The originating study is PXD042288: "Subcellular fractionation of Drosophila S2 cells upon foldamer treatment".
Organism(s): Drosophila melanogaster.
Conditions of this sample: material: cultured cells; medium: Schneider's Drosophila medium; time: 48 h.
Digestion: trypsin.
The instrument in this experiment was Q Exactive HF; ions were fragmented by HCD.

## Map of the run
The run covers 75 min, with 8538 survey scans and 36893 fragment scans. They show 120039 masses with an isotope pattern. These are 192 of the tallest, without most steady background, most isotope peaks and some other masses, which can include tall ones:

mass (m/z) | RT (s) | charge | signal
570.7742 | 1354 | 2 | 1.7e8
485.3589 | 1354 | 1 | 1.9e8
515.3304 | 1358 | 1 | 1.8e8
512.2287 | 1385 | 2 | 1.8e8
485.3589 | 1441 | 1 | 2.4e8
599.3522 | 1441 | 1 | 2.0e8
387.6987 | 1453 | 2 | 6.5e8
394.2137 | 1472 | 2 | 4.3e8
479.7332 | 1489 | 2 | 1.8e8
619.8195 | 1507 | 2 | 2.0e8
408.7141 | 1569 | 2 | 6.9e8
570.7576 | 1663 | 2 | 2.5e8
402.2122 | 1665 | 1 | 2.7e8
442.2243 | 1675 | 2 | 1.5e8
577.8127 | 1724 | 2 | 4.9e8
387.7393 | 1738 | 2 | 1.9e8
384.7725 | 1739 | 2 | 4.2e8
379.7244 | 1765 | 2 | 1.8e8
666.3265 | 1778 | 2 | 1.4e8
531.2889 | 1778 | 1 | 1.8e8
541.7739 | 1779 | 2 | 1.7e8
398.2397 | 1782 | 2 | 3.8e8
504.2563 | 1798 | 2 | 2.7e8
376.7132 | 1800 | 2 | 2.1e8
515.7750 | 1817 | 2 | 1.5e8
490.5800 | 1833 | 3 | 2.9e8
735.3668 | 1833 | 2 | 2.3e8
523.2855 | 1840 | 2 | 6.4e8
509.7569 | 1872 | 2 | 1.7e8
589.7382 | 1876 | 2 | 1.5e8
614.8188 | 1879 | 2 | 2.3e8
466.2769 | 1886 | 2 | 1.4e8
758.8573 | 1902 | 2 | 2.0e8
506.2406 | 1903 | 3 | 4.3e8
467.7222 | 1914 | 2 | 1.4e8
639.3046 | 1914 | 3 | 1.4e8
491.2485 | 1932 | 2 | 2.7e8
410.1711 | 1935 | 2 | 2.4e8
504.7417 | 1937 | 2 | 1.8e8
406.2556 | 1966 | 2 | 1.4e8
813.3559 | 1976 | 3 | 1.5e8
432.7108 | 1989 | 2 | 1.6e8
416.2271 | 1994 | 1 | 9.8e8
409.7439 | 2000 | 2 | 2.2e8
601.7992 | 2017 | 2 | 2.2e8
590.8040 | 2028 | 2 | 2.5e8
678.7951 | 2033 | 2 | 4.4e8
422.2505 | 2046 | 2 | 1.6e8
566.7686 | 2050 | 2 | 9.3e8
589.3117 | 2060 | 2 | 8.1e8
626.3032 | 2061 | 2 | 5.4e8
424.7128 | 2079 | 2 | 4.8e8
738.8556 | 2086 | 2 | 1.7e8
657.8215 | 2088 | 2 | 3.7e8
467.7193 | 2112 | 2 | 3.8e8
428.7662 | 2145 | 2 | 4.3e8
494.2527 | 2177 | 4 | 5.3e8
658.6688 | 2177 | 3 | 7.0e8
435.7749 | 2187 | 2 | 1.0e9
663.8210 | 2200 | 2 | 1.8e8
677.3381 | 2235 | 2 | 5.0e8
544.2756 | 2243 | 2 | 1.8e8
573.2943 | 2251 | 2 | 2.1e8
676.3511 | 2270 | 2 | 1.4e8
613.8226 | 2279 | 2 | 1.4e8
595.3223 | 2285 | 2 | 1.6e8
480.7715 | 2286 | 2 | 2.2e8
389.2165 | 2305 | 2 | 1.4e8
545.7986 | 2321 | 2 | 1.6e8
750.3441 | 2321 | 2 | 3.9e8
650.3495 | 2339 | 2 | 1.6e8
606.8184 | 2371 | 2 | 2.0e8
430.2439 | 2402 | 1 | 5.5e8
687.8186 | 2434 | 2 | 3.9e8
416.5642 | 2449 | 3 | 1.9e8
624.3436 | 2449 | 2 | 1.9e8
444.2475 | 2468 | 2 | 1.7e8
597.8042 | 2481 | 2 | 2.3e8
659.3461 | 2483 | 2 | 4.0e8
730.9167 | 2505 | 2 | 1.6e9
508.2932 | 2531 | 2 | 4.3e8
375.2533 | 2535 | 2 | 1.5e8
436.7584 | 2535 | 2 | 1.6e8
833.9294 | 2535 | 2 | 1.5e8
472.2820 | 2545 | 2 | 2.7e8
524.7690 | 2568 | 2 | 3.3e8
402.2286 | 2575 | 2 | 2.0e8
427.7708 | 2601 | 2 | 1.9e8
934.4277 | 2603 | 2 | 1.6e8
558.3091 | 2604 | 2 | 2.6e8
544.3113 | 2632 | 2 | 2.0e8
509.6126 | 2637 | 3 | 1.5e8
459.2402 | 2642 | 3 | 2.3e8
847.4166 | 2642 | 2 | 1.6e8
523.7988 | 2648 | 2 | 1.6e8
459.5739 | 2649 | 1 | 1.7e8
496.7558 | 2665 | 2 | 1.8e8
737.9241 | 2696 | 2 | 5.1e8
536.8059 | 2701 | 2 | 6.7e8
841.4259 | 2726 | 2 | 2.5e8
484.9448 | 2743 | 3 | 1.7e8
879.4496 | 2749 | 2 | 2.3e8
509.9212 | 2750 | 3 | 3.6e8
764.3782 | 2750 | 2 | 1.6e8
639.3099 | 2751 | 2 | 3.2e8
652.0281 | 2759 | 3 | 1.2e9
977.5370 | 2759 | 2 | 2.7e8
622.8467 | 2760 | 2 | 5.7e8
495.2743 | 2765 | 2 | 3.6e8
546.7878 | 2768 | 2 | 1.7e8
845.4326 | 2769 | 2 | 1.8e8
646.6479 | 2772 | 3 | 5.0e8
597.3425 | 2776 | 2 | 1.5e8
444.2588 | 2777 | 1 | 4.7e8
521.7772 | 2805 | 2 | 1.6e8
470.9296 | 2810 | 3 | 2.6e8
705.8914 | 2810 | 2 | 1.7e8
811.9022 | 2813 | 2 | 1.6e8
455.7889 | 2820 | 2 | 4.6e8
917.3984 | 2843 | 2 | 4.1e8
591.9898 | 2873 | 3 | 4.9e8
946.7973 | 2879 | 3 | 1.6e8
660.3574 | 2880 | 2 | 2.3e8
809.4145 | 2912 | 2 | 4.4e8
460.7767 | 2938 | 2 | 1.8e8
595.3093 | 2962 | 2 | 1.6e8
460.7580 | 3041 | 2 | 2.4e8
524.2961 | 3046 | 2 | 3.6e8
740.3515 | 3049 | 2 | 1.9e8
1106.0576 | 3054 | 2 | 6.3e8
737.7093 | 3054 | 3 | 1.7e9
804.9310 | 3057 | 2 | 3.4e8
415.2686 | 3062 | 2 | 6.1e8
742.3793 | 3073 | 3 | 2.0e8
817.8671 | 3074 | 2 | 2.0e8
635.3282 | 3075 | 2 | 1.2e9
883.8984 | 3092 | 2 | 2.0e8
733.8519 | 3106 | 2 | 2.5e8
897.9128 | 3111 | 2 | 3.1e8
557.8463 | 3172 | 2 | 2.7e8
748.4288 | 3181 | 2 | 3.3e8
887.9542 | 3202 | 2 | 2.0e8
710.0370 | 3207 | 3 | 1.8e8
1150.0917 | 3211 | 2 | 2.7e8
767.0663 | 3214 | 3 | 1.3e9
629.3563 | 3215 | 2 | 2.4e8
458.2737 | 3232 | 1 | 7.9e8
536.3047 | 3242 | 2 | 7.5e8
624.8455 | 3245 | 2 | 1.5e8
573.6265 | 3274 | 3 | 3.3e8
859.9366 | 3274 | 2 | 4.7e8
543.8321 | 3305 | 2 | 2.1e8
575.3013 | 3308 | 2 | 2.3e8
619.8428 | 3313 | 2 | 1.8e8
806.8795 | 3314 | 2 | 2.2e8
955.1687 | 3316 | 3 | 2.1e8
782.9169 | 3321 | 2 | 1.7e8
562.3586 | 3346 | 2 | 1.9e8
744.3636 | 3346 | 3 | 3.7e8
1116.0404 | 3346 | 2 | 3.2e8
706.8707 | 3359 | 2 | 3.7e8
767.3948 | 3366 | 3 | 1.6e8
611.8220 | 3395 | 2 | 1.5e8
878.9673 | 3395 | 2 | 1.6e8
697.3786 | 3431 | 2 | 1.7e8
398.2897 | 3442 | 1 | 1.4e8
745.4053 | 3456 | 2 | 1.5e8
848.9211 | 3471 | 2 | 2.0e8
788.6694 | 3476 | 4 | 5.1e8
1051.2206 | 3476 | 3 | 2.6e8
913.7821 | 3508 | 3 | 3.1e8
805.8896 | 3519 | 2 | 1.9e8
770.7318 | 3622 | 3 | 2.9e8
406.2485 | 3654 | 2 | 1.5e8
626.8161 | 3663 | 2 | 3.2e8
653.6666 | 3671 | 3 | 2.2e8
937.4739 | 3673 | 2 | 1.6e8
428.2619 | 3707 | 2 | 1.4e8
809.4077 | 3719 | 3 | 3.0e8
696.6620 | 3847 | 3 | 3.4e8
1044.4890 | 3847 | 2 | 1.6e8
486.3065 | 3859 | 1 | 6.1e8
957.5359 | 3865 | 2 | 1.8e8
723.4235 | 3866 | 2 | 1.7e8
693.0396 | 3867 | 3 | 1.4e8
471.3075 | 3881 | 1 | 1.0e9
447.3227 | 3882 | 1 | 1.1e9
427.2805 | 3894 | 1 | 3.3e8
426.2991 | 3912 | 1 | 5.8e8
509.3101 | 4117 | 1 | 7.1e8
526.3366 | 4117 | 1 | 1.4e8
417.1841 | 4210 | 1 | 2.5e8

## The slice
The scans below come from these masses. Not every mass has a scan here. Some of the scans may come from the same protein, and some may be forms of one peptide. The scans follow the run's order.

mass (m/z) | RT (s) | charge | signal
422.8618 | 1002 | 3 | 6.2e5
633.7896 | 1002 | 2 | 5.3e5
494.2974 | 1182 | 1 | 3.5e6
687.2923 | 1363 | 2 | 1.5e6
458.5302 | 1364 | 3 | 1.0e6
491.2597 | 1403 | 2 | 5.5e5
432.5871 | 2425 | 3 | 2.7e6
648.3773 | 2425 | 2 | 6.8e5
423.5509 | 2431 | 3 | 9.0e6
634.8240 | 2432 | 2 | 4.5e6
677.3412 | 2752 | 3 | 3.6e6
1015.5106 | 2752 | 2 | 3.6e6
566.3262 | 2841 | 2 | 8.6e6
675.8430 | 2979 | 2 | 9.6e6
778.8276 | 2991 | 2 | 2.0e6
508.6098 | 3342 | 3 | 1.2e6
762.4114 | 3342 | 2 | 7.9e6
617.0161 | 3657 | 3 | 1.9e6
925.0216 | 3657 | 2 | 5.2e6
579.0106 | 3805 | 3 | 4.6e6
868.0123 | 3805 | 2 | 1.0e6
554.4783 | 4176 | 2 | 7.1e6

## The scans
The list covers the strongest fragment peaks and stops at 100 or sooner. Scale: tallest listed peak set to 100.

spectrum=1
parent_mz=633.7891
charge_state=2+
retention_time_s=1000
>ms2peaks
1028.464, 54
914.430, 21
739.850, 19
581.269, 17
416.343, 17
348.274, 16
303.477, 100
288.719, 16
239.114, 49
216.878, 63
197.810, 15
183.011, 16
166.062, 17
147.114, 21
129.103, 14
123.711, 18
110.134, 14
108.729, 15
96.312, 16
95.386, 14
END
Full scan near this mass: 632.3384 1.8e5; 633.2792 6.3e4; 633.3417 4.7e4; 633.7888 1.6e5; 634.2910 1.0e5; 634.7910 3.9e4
Sequence: THNVEHEDTGK (probable, 90%)
From: Coatomer subunit beta (betaCOP, P45437)
Matched peaks:
1028.464 y9
239.114 b2
914.430 y8
147.114 y1
581.269 b5
129.103 y1-H2O

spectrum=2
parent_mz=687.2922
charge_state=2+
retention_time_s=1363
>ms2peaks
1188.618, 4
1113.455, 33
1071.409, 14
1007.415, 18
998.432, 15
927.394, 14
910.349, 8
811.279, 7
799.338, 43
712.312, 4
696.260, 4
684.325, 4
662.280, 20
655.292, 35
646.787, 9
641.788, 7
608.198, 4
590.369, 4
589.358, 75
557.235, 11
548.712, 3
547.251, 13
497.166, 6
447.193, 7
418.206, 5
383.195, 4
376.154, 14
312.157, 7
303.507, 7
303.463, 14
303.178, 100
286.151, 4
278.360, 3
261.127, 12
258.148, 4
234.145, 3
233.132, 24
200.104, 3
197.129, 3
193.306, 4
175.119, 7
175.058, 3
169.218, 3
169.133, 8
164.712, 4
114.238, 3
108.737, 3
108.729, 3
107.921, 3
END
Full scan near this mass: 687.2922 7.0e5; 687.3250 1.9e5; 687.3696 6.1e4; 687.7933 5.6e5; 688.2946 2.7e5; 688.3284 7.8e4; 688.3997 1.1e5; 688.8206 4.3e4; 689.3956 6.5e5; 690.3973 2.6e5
Sequence: M[Oxidation]LDAQHDEDQR (confident, 99%)
From: Coatomer subunit beta (betaCOP, P45437)
Matched peaks:
303.178 y2
799.338 y6
655.292 p-CH4SO 2+
1113.455 y9
233.132 a2
662.280 y5
1007.415 b9-CH4SO
998.432 y8
376.154 b3
927.394 y7
1071.409 b9
547.251 y4
261.127 b2
557.235 y9 2+
175.119 y1
447.193 b4
312.157 b3-CH4SO
497.166 internal-HDED
418.206 y3
383.195 b4-CH4SO
286.151 y2-NH3
712.312 b6
200.104 internal-AQ
197.129 b2-CH4SO

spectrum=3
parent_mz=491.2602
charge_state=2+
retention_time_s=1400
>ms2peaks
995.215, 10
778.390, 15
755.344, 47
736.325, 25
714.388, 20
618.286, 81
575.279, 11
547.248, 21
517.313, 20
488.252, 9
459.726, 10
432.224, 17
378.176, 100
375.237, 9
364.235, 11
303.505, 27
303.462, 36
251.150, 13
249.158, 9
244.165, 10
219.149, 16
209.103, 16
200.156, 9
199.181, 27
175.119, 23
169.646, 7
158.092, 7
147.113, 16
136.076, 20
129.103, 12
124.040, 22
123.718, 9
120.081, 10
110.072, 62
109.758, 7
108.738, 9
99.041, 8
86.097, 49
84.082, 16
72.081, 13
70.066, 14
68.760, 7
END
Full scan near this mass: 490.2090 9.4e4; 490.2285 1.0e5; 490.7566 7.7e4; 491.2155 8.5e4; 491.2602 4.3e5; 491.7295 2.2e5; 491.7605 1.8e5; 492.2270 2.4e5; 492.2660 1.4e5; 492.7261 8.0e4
Sequence: LLHADQER (confident, 99%)
From: Coatomer subunit beta (betaCOP, P45437)
Matched peaks:
378.176 y6 2+
618.286 y5
110.072 immonium H
86.097 immonium L/I
755.344 y6
199.181 a2
175.119 y1
547.248 y4
432.224 y3
209.103 internal-HA
251.150 internal-LH
364.235 b3
158.092 y1-NH3

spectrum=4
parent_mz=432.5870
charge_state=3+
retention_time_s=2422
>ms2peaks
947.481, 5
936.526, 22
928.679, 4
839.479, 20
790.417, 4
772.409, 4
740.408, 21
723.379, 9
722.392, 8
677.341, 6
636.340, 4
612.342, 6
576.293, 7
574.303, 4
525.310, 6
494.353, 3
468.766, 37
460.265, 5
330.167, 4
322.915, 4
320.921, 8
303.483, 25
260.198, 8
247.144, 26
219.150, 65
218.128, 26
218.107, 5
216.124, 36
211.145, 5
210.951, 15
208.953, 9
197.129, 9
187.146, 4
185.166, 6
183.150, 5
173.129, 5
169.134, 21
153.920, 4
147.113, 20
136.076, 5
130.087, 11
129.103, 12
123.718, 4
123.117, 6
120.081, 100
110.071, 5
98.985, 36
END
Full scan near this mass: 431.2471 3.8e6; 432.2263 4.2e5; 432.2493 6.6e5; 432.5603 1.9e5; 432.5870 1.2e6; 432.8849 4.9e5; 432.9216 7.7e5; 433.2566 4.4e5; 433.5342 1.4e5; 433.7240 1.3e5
Sequence: FVLPVQNHTIK (confident, 99%)
From: Coatomer subunit beta (betaCOP, P45437)
Matched peaks:
120.081 immonium F
219.150 a2
468.766 y8 2+
247.144 b2
936.526 y8
169.134 internal-PV-CO
740.408 y6
147.113 y1
839.479 y7
129.103 y1-H2O
130.087 y1-NH3
197.129 internal-PV
723.379 y6-NH3
722.392 y6-H2O
260.198 y2
576.293 internal-PVQNH
612.342 y5
677.341 internal-PVQNHT
525.310 y9 2+
183.150 internal-LP-CO
211.145 internal-LP
110.071 immonium H

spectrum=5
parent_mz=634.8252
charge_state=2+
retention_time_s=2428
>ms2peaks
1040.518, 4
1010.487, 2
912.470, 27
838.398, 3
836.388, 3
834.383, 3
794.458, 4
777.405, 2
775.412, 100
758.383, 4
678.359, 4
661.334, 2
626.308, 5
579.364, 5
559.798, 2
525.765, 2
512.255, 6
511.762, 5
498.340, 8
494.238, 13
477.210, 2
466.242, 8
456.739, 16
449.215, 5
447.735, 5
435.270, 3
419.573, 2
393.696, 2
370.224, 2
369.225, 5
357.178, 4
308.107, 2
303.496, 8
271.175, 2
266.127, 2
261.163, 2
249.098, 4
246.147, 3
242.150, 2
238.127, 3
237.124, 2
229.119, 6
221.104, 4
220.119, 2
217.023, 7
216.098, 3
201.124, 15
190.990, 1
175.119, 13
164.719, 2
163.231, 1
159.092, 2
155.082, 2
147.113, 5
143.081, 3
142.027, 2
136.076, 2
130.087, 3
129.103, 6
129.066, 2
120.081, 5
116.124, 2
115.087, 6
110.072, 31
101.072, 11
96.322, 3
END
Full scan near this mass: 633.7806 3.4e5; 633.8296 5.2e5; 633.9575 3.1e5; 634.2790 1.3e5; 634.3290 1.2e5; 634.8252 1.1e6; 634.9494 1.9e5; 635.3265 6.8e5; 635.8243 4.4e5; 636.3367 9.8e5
Sequence: DLQHPNEFLR (confident, 99%)
From: Coatomer subunit beta (betaCOP, P45437)
Matched peaks:
775.412 y6
110.072 immonium H
912.470 y7
456.739 y7 2+
201.124 a2
494.238 b4
175.119 y1
101.072 immonium Q
466.242 a4
229.119 b2
512.255 y8-NH3 2+
626.308 p-NH3 2+
447.735 y7-H2O 2+
511.762 y8-H2O 2+
120.081 immonium F
357.178 b3
758.383 y6-NH3
678.359 y5
834.383 b7
435.270 y3
477.210 b4-NH3
661.334 y5-NH3
271.175 y2-NH3
266.127 internal-QH
242.150 internal-LQ

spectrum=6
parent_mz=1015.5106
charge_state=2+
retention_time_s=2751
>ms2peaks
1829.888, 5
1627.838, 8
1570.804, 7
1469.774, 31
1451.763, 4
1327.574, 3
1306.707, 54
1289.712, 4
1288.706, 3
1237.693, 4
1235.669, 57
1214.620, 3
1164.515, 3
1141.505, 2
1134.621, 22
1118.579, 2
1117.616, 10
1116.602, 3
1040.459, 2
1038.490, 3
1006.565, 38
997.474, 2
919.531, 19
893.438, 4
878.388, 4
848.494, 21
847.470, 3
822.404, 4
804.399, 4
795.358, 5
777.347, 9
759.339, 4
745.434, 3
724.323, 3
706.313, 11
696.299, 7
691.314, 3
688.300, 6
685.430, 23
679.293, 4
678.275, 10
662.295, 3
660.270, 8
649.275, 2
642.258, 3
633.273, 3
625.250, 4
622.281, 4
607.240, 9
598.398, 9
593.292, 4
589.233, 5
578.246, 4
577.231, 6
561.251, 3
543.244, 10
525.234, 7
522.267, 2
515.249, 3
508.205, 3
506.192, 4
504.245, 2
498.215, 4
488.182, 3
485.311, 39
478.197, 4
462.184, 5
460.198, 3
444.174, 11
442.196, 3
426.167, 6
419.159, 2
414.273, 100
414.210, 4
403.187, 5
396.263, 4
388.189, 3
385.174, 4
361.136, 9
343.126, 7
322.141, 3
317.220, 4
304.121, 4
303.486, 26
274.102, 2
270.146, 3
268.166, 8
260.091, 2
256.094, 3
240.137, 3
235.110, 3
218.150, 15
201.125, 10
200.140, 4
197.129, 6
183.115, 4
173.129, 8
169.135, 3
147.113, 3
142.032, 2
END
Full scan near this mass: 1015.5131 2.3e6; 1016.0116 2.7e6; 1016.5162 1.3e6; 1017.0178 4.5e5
Sequence: VTSDGTYATQSAYSLAPVAK (confident, 99%)
From: Coatomer subunit beta (betaCOP, P45437)
Matched peaks:
414.273 y4
1235.669 y12
1306.707 y13
485.311 y5
1006.565 y10
1469.774 y14
685.430 y7
1134.621 y11
848.494 y8
919.531 y9
218.150 y2
706.313 b7-H2O
543.244 b6-H2O
201.125 b2
598.398 y6
777.347 b8-H2O
361.136 internal-TSDG
1627.838 y16
268.166 internal-APV
173.129 a2
1570.804 y15
197.129 internal-PV
403.187 b4
795.358 b8
1829.888 y18
200.140 y2-H2O
317.220 y3
183.115 b2-H2O
396.263 y4-H2O
878.388 b9-H2O
1451.763 y14-H2O
385.174 b4-H2O
1289.712 y13-H2O isotope
724.323 b7
169.135 internal-PV-CO
235.110 internal-YA
147.113 y1
1288.706 y13-H2O
1327.574 b13-H2O
256.094 internal-DGT-H2O
1116.602 y11-H2O
270.146 b3-H2O
1164.515 b12-H2O
442.196 b5-H2O
561.251 b6
322.141 internal-GTY
274.102 internal-DGT
260.091 internal-SDG

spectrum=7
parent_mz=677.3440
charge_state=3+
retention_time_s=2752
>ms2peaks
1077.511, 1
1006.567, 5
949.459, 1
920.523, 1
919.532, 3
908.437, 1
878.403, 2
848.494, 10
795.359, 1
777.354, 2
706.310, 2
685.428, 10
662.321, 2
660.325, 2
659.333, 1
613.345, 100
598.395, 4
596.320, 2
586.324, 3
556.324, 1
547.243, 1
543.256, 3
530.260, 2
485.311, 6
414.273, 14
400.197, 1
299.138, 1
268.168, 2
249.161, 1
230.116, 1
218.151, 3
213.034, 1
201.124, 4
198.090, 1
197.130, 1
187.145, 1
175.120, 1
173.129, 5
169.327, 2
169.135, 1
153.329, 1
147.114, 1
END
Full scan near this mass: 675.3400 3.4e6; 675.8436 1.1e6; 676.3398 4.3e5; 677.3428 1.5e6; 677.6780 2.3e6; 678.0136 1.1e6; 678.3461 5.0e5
The same neutral mass as scan 6, at another charge and at about the same time. The peaks in common include scan 6's y2, y4, y5, y6, y7, y8, y9 and y10.
Sequence: VTSDGTYATQSAYSLAPVAK (confident, 99%)
From: Coatomer subunit beta (betaCOP, P45437)
Matched peaks:
414.273 y4
685.428 y7
848.494 y8
485.311 y5
173.129 a2
1006.567 y10
201.124 b2
598.395 y6
218.151 y2
919.532 y9
268.168 internal-APV
706.310 b7-H2O
795.359 b8
147.114 y1

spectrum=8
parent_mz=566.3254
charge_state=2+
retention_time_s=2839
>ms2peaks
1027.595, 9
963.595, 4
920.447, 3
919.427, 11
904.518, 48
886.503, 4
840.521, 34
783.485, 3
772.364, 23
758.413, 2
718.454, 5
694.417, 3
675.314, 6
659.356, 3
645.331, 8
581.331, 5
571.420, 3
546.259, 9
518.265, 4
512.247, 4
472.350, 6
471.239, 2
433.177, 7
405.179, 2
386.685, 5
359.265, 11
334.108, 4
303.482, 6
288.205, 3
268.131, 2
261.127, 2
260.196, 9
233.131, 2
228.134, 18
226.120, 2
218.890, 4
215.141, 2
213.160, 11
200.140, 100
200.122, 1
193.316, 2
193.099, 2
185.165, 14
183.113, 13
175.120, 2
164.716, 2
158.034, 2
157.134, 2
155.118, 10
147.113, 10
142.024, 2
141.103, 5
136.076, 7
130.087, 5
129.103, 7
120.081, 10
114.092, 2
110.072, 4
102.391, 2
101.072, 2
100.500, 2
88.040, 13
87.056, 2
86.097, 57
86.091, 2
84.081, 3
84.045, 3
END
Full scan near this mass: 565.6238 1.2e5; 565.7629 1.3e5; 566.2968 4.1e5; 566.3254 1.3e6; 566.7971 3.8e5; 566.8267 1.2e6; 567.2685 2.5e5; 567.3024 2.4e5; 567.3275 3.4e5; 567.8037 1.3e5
Sequence: NIGEM[Oxidation]VLVLK (confident, 99%)
From: Coatomer subunit beta (betaCOP, P45437)
Matched peaks:
200.140 a2
86.097 immonium L/I
904.518 y8
840.521 y8-CH4SO
228.134 b2
185.165 internal-VL-CO
213.160 internal-VL
359.265 y3
147.113 y1
260.196 y2
129.103 y1-H2O
433.177 internal-GEM[Oxidation]V
472.350 y4
718.454 y6
130.087 y1-NH3
334.108 internal-GEM[Oxidation]
886.503 y8-H2O
84.081 immonium K-NH3
571.420 y5
84.045 immonium E-H2O
87.056 a1
268.131 b3-NH3

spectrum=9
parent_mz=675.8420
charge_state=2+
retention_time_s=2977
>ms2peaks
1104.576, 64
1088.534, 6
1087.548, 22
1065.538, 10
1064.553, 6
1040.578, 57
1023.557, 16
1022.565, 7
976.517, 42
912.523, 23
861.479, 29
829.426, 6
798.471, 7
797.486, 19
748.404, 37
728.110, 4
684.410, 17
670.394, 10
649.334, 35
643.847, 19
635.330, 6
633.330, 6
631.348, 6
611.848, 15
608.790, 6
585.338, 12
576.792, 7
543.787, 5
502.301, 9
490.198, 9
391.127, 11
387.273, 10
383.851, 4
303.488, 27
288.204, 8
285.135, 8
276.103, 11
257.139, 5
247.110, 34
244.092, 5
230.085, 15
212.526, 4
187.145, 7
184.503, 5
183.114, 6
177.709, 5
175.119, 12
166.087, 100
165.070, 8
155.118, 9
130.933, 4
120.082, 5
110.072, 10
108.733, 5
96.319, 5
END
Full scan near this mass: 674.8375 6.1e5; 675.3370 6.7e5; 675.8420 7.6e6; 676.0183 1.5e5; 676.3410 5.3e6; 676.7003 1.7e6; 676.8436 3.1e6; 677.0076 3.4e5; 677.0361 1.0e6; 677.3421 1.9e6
Sequence: VM[Oxidation]QDLVM[Oxidation]DVLR (confident, 99%)
From: Coatomer subunit beta (betaCOP, P45437)
Matched peaks:
1104.576 y9
1040.578 y9-CH4SO
976.517 y8
748.404 y6
649.334 y5
247.110 b2
1087.548 y9-NH3
643.847 p-CH4SO 2+
797.486 y7-CH4SO
684.410 y6-CH4SO
175.119 y1
585.338 y5-CH4SO
391.127 internal-M[Oxidation]QD
387.273 y3
502.301 y4
490.198 b4
288.204 y2
183.114 b2-CH4SO
543.787 y9-H2O 2+

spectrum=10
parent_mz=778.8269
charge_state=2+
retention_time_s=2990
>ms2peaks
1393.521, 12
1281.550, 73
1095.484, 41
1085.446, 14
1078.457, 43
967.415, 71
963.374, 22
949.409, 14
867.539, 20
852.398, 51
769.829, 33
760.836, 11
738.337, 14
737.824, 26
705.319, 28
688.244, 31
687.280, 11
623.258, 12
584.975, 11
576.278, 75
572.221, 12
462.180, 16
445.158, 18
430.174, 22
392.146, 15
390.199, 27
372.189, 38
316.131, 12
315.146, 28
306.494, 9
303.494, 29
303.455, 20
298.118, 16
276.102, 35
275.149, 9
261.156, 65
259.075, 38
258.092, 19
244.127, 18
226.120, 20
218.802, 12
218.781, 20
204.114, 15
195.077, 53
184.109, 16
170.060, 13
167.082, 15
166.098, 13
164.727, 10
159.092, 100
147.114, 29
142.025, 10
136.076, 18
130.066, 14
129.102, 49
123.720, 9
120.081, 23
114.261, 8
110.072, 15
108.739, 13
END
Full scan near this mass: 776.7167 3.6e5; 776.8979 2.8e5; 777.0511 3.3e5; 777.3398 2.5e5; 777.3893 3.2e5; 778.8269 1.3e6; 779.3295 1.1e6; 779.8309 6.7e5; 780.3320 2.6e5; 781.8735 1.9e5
Sequence: QM[Oxidation]WQDFEWENK (confident, 99%)
From: Coatomer subunit beta (betaCOP, P45437)
Matched peaks:
159.092 immonium W
576.278 y4
1281.550 y9
967.415 y7
261.156 y2
852.398 y6
129.102 y1-H2O
1078.457 y8-NH3
1095.484 y8
372.189 y3-H2O
259.075 b2-NH3
276.102 b2
769.829 p-H2O 2+
688.244 b5-NH3
147.114 y1
705.319 y5
315.146 internal-WQ
390.199 y3
120.081 immonium F
430.174 internal-WQD
963.374 b7-H2O
258.092 b2-H2O
244.127 y2-NH3
445.158 b3-NH3
462.180 b3
298.118 internal-EW-H2O
392.146 internal-DFE
949.409 y7-H2O
316.131 internal-EW
572.221 b4-H2O
1393.521 b10-NH3

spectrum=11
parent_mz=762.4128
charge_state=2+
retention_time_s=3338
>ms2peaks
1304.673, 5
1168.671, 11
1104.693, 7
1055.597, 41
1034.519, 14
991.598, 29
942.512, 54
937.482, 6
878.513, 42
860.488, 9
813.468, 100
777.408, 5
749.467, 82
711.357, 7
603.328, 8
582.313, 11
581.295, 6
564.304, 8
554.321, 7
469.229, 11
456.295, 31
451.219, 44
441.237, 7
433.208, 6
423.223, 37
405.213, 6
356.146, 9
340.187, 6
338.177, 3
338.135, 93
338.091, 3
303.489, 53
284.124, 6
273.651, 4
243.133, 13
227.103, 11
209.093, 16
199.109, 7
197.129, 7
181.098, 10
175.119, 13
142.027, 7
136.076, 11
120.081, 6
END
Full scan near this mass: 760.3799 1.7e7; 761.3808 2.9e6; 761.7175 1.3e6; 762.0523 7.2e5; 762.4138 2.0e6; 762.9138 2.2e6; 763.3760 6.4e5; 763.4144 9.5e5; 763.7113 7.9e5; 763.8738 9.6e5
Sequence: EPELLEPLM[Oxidation]PAIR (confident, 99%)
From: Coatomer subunit beta (betaCOP, P45437)
Matched peaks:
813.468 y7
338.135 b3-H2O
749.467 y7-CH4SO
942.512 y8
451.219 b4-H2O
878.513 y8-CH4SO
1055.597 y9
456.295 y4
991.598 y9-CH4SO
209.093 b2-H2O
243.133 internal-EL
175.119 y1
469.229 b4
1168.671 y10
227.103 b2
582.313 b5
356.146 b3
603.328 y5
564.304 b5-H2O
199.109 a2
554.321 a5
711.357 b6
441.237 a4
340.187 internal-PEL

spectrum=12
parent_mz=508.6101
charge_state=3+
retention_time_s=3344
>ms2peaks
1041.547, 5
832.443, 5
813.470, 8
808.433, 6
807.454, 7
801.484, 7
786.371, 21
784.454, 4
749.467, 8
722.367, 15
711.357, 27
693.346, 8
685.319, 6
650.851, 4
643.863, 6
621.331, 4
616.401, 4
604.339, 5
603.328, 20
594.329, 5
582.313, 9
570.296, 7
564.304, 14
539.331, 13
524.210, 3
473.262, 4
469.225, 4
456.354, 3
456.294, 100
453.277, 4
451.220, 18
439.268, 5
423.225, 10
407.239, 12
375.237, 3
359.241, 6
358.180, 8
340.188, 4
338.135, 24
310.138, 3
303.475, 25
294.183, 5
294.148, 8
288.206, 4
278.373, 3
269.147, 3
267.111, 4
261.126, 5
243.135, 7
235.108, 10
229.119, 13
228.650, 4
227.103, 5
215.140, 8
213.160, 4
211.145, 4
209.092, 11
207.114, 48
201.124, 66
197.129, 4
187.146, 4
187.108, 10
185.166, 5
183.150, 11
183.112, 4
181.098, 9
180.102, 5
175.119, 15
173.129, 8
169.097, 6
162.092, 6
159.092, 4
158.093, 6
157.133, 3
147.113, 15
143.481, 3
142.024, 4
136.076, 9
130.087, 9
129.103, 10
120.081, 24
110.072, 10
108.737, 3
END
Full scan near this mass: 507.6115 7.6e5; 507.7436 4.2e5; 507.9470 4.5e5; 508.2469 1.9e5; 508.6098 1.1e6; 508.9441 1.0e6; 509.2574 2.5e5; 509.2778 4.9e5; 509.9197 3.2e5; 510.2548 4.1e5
Same neutral mass as scan 11, in a different charge state and at about the same time. Shared peaks include that scan's b2, b4, b5, b6, y1, y4, y5 and y7.
Sequence: EPELLEPLM[Oxidation]PAIR (confident, 99%)
From: Coatomer subunit beta (betaCOP, P45437)
Matched peaks:
456.294 y4
711.357 b6
338.135 b3-H2O
603.328 y5
451.220 b4-H2O
175.119 y1
564.304 b5-H2O
539.331 y5-CH4SO
407.239 y7 2+
209.092 b2-H2O
582.313 b5
813.470 y7
749.467 y7-CH4SO
693.346 b6-H2O
358.180 internal-PLM[Oxidation]
359.241 y3
158.093 y1-NH3
439.268 y4-NH3
227.103 b2
228.650 y4 2+
469.225 b4
340.188 internal-PEL
288.206 y2
375.237 y7-CH4SO 2+

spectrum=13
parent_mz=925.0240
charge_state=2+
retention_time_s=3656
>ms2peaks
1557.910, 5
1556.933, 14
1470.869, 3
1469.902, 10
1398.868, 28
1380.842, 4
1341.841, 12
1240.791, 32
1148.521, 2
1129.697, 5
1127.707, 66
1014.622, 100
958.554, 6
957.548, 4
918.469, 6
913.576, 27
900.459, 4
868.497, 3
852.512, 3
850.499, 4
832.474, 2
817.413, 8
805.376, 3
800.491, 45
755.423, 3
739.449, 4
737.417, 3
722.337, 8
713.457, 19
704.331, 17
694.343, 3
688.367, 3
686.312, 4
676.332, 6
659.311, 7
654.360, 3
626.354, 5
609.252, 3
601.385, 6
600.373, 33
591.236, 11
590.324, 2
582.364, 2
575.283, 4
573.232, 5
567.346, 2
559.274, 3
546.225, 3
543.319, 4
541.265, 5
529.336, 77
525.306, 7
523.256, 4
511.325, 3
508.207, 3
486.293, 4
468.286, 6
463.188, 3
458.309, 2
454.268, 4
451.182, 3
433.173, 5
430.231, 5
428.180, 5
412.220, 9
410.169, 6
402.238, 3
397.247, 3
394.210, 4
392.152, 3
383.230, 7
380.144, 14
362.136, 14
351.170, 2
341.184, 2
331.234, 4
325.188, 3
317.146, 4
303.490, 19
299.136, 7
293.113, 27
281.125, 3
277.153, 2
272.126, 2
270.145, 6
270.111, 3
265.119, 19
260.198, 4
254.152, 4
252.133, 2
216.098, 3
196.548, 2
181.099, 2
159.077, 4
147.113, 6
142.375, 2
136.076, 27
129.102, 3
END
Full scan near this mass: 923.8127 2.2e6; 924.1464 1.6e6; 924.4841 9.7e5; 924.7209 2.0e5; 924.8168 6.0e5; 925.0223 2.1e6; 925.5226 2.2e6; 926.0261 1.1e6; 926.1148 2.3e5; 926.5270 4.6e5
Sequence: YESAGTLITLSLAPTAIK (confident, 99%)
From: Coatomer subunit beta (betaCOP, P45437)
Matched peaks:
1014.622 y10
529.336 y5
1127.707 y11
800.491 y8
600.373 y6
1240.791 y12
1398.868 y14
136.076 immonium Y
293.113 b2
913.576 y9
265.119 a2
713.457 y7
704.331 b7-H2O
1556.933 y16
362.136 b3-H2O
380.144 b3
1341.841 y13
1469.902 y15
722.337 b7
817.413 b8-H2O
383.230 internal-LAPT
270.145 internal-APT
147.113 y1
433.173 b4-H2O
1380.842 y14-H2O
317.146 internal-SAGT
260.198 y2
331.234 y3
159.077 internal-SA
694.343 a7
511.325 y5-H2O
451.182 b4
216.098 internal-SAG
609.252 b6
508.207 b5
129.102 y1-H2O
582.364 y6-H2O
341.184 internal-APTA
252.133 internal-APT-H2O

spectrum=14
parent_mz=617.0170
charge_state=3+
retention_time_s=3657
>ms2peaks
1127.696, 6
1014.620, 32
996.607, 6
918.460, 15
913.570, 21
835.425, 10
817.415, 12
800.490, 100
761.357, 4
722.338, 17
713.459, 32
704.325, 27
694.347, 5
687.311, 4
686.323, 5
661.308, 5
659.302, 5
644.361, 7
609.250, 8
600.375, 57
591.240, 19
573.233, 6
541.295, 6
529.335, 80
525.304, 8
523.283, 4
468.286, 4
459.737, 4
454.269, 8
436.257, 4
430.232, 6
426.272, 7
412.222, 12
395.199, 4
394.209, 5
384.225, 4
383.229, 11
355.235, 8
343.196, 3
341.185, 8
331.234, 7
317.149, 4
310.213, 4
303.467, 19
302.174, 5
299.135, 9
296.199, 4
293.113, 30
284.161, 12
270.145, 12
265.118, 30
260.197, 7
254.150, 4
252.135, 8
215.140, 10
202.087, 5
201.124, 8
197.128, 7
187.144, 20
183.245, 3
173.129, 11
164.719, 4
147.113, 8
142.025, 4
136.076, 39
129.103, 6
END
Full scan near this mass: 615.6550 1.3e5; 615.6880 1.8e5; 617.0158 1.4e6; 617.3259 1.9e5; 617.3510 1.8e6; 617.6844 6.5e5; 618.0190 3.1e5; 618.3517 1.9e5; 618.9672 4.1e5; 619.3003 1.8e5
Same neutral mass as scan 13, in a different charge state and at about the same time. Recurring here: scan 13's y3, y5, y6, y7, y8, y9, y10 and y11.
Sequence: YESAGTLITLSLAPTAIK (confident, 99%)
From: Coatomer subunit beta (betaCOP, P45437)
Matched peaks:
800.490 y8
529.335 y5
600.375 y6
136.076 immonium Y
1014.620 y10
713.459 y7
293.113 b2
265.118 a2
704.325 b7-H2O
913.570 y9
187.144 internal-TL-CO
591.240 b6-H2O
722.338 b7
918.460 b9-H2O
270.145 internal-APT
817.415 b8-H2O
284.161 internal-TLS-H2O
173.129 internal-LS-CO
383.229 internal-LAPT
215.140 internal-TL
835.425 b8
201.124 internal-LS
147.113 y1
609.250 b6
341.185 internal-APTA
252.135 internal-APT-H2O
331.234 y3
197.128 internal-TL-H2O
260.197 y2
129.103 y1-H2O
1127.696 y11
996.607 y10-H2O
302.174 internal-TLS
694.347 a7
343.196 internal-AGTL

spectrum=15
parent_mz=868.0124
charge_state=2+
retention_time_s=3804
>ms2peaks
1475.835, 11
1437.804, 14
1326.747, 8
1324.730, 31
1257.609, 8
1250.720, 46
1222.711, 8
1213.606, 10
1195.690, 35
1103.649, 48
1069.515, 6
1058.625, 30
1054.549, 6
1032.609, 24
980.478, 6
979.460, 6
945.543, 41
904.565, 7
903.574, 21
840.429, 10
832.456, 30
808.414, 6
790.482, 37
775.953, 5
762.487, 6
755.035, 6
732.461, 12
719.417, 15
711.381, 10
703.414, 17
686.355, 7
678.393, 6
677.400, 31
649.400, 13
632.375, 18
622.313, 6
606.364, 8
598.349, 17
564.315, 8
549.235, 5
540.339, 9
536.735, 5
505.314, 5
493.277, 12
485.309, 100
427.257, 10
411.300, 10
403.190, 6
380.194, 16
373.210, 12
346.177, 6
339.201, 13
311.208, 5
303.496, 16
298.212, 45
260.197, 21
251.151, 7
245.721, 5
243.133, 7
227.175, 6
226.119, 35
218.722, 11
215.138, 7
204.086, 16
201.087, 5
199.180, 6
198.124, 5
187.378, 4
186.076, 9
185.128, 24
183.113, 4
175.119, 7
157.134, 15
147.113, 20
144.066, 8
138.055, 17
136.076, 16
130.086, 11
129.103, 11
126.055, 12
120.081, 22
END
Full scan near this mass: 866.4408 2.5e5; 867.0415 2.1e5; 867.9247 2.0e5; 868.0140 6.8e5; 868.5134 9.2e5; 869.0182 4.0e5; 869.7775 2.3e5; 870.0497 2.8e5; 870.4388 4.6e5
Sequence: ALIIEHLIEAFPQIK (confident, 99%)
From: Coatomer subunit beta (betaCOP, P45437)
Matched peaks:
485.309 y4
1103.649 b10
1250.720 b11
298.212 b3
945.543 y8
790.482 b7
226.119 internal-PQ
1195.690 y10
677.400 b6
1324.730 y11
832.456 y7
1058.625 y9
1032.609 b9
185.128 b2
120.081 immonium F
903.574 b8
260.197 y2
147.113 y1
632.375 y5
598.349 y10 2+
703.414 y6
380.194 internal-IEH
157.134 a2
719.417 y12 2+
1437.804 y12
339.201 internal-PQI
649.400 a6
493.277 internal-IIEH
129.103 y1-H2O
130.086 y1-NH3
1475.835 b13
427.257 internal-LIEA
411.300 b4
540.339 b5
251.151 internal-HL
243.133 internal-IE
215.138 internal-IE-CO
199.180 internal-LI-CO
227.175 internal-LI
762.487 a7
775.953 y13 2+
198.124 internal-PQ-CO
201.087 internal-EA

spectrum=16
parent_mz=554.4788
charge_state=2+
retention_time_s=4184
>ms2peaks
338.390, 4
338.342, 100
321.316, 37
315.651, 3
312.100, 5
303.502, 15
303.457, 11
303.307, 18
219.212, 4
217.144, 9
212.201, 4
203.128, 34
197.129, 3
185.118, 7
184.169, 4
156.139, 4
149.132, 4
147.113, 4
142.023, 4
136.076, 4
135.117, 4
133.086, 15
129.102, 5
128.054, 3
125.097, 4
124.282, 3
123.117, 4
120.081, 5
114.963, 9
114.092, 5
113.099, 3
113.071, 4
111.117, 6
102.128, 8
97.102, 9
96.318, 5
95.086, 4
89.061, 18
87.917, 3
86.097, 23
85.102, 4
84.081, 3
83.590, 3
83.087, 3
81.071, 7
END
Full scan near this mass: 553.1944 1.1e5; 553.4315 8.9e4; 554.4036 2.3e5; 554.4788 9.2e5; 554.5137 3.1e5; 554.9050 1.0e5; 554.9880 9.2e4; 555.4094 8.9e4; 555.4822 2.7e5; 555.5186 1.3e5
Sequence: unidentified

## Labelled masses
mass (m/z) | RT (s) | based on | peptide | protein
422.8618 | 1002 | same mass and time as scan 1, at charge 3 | THNVEHEDTGK | betaCOP
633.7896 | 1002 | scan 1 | THNVEHEDTGK | betaCOP
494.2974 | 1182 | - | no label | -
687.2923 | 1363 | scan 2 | M[Oxidation]LDAQHDEDQR | betaCOP
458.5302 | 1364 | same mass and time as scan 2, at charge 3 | M[Oxidation]LDAQHDEDQR | betaCOP
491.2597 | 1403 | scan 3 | LLHADQER | betaCOP
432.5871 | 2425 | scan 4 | FVLPVQNHTIK | betaCOP
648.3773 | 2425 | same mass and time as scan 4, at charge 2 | FVLPVQNHTIK | betaCOP
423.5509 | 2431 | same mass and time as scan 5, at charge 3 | DLQHPNEFLR | betaCOP
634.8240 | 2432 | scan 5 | DLQHPNEFLR | betaCOP
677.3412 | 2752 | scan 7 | VTSDGTYATQSAYSLAPVAK | betaCOP
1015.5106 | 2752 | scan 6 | VTSDGTYATQSAYSLAPVAK | betaCOP
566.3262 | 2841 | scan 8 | NIGEM[Oxidation]VLVLK | betaCOP
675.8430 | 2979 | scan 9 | VM[Oxidation]QDLVM[Oxidation]DVLR | betaCOP
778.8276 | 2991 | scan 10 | QM[Oxidation]WQDFEWENK | betaCOP
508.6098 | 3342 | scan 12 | EPELLEPLM[Oxidation]PAIR | betaCOP
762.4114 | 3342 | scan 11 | EPELLEPLM[Oxidation]PAIR | betaCOP
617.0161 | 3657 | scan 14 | YESAGTLITLSLAPTAIK | betaCOP
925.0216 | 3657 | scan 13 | YESAGTLITLSLAPTAIK | betaCOP
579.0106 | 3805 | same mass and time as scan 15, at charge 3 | ALIIEHLIEAFPQIK | betaCOP
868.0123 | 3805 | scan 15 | ALIIEHLIEAFPQIK | betaCOP
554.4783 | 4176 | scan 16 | no label | -

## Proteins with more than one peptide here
- Scans 1, 2, 3, 4, 5, 6, 7, 8, 9, 10, 11, 12, 13, 14 and 15: 12 peptides of Coatomer subunit beta (betaCOP, P45437). These scans cover residues 63-73, 106-115, 127-139, 195-202, 260-277, 315-325, 350-359, 365-375, 433-447, 528-547, 654-664 and 852-862 of its 964 residues.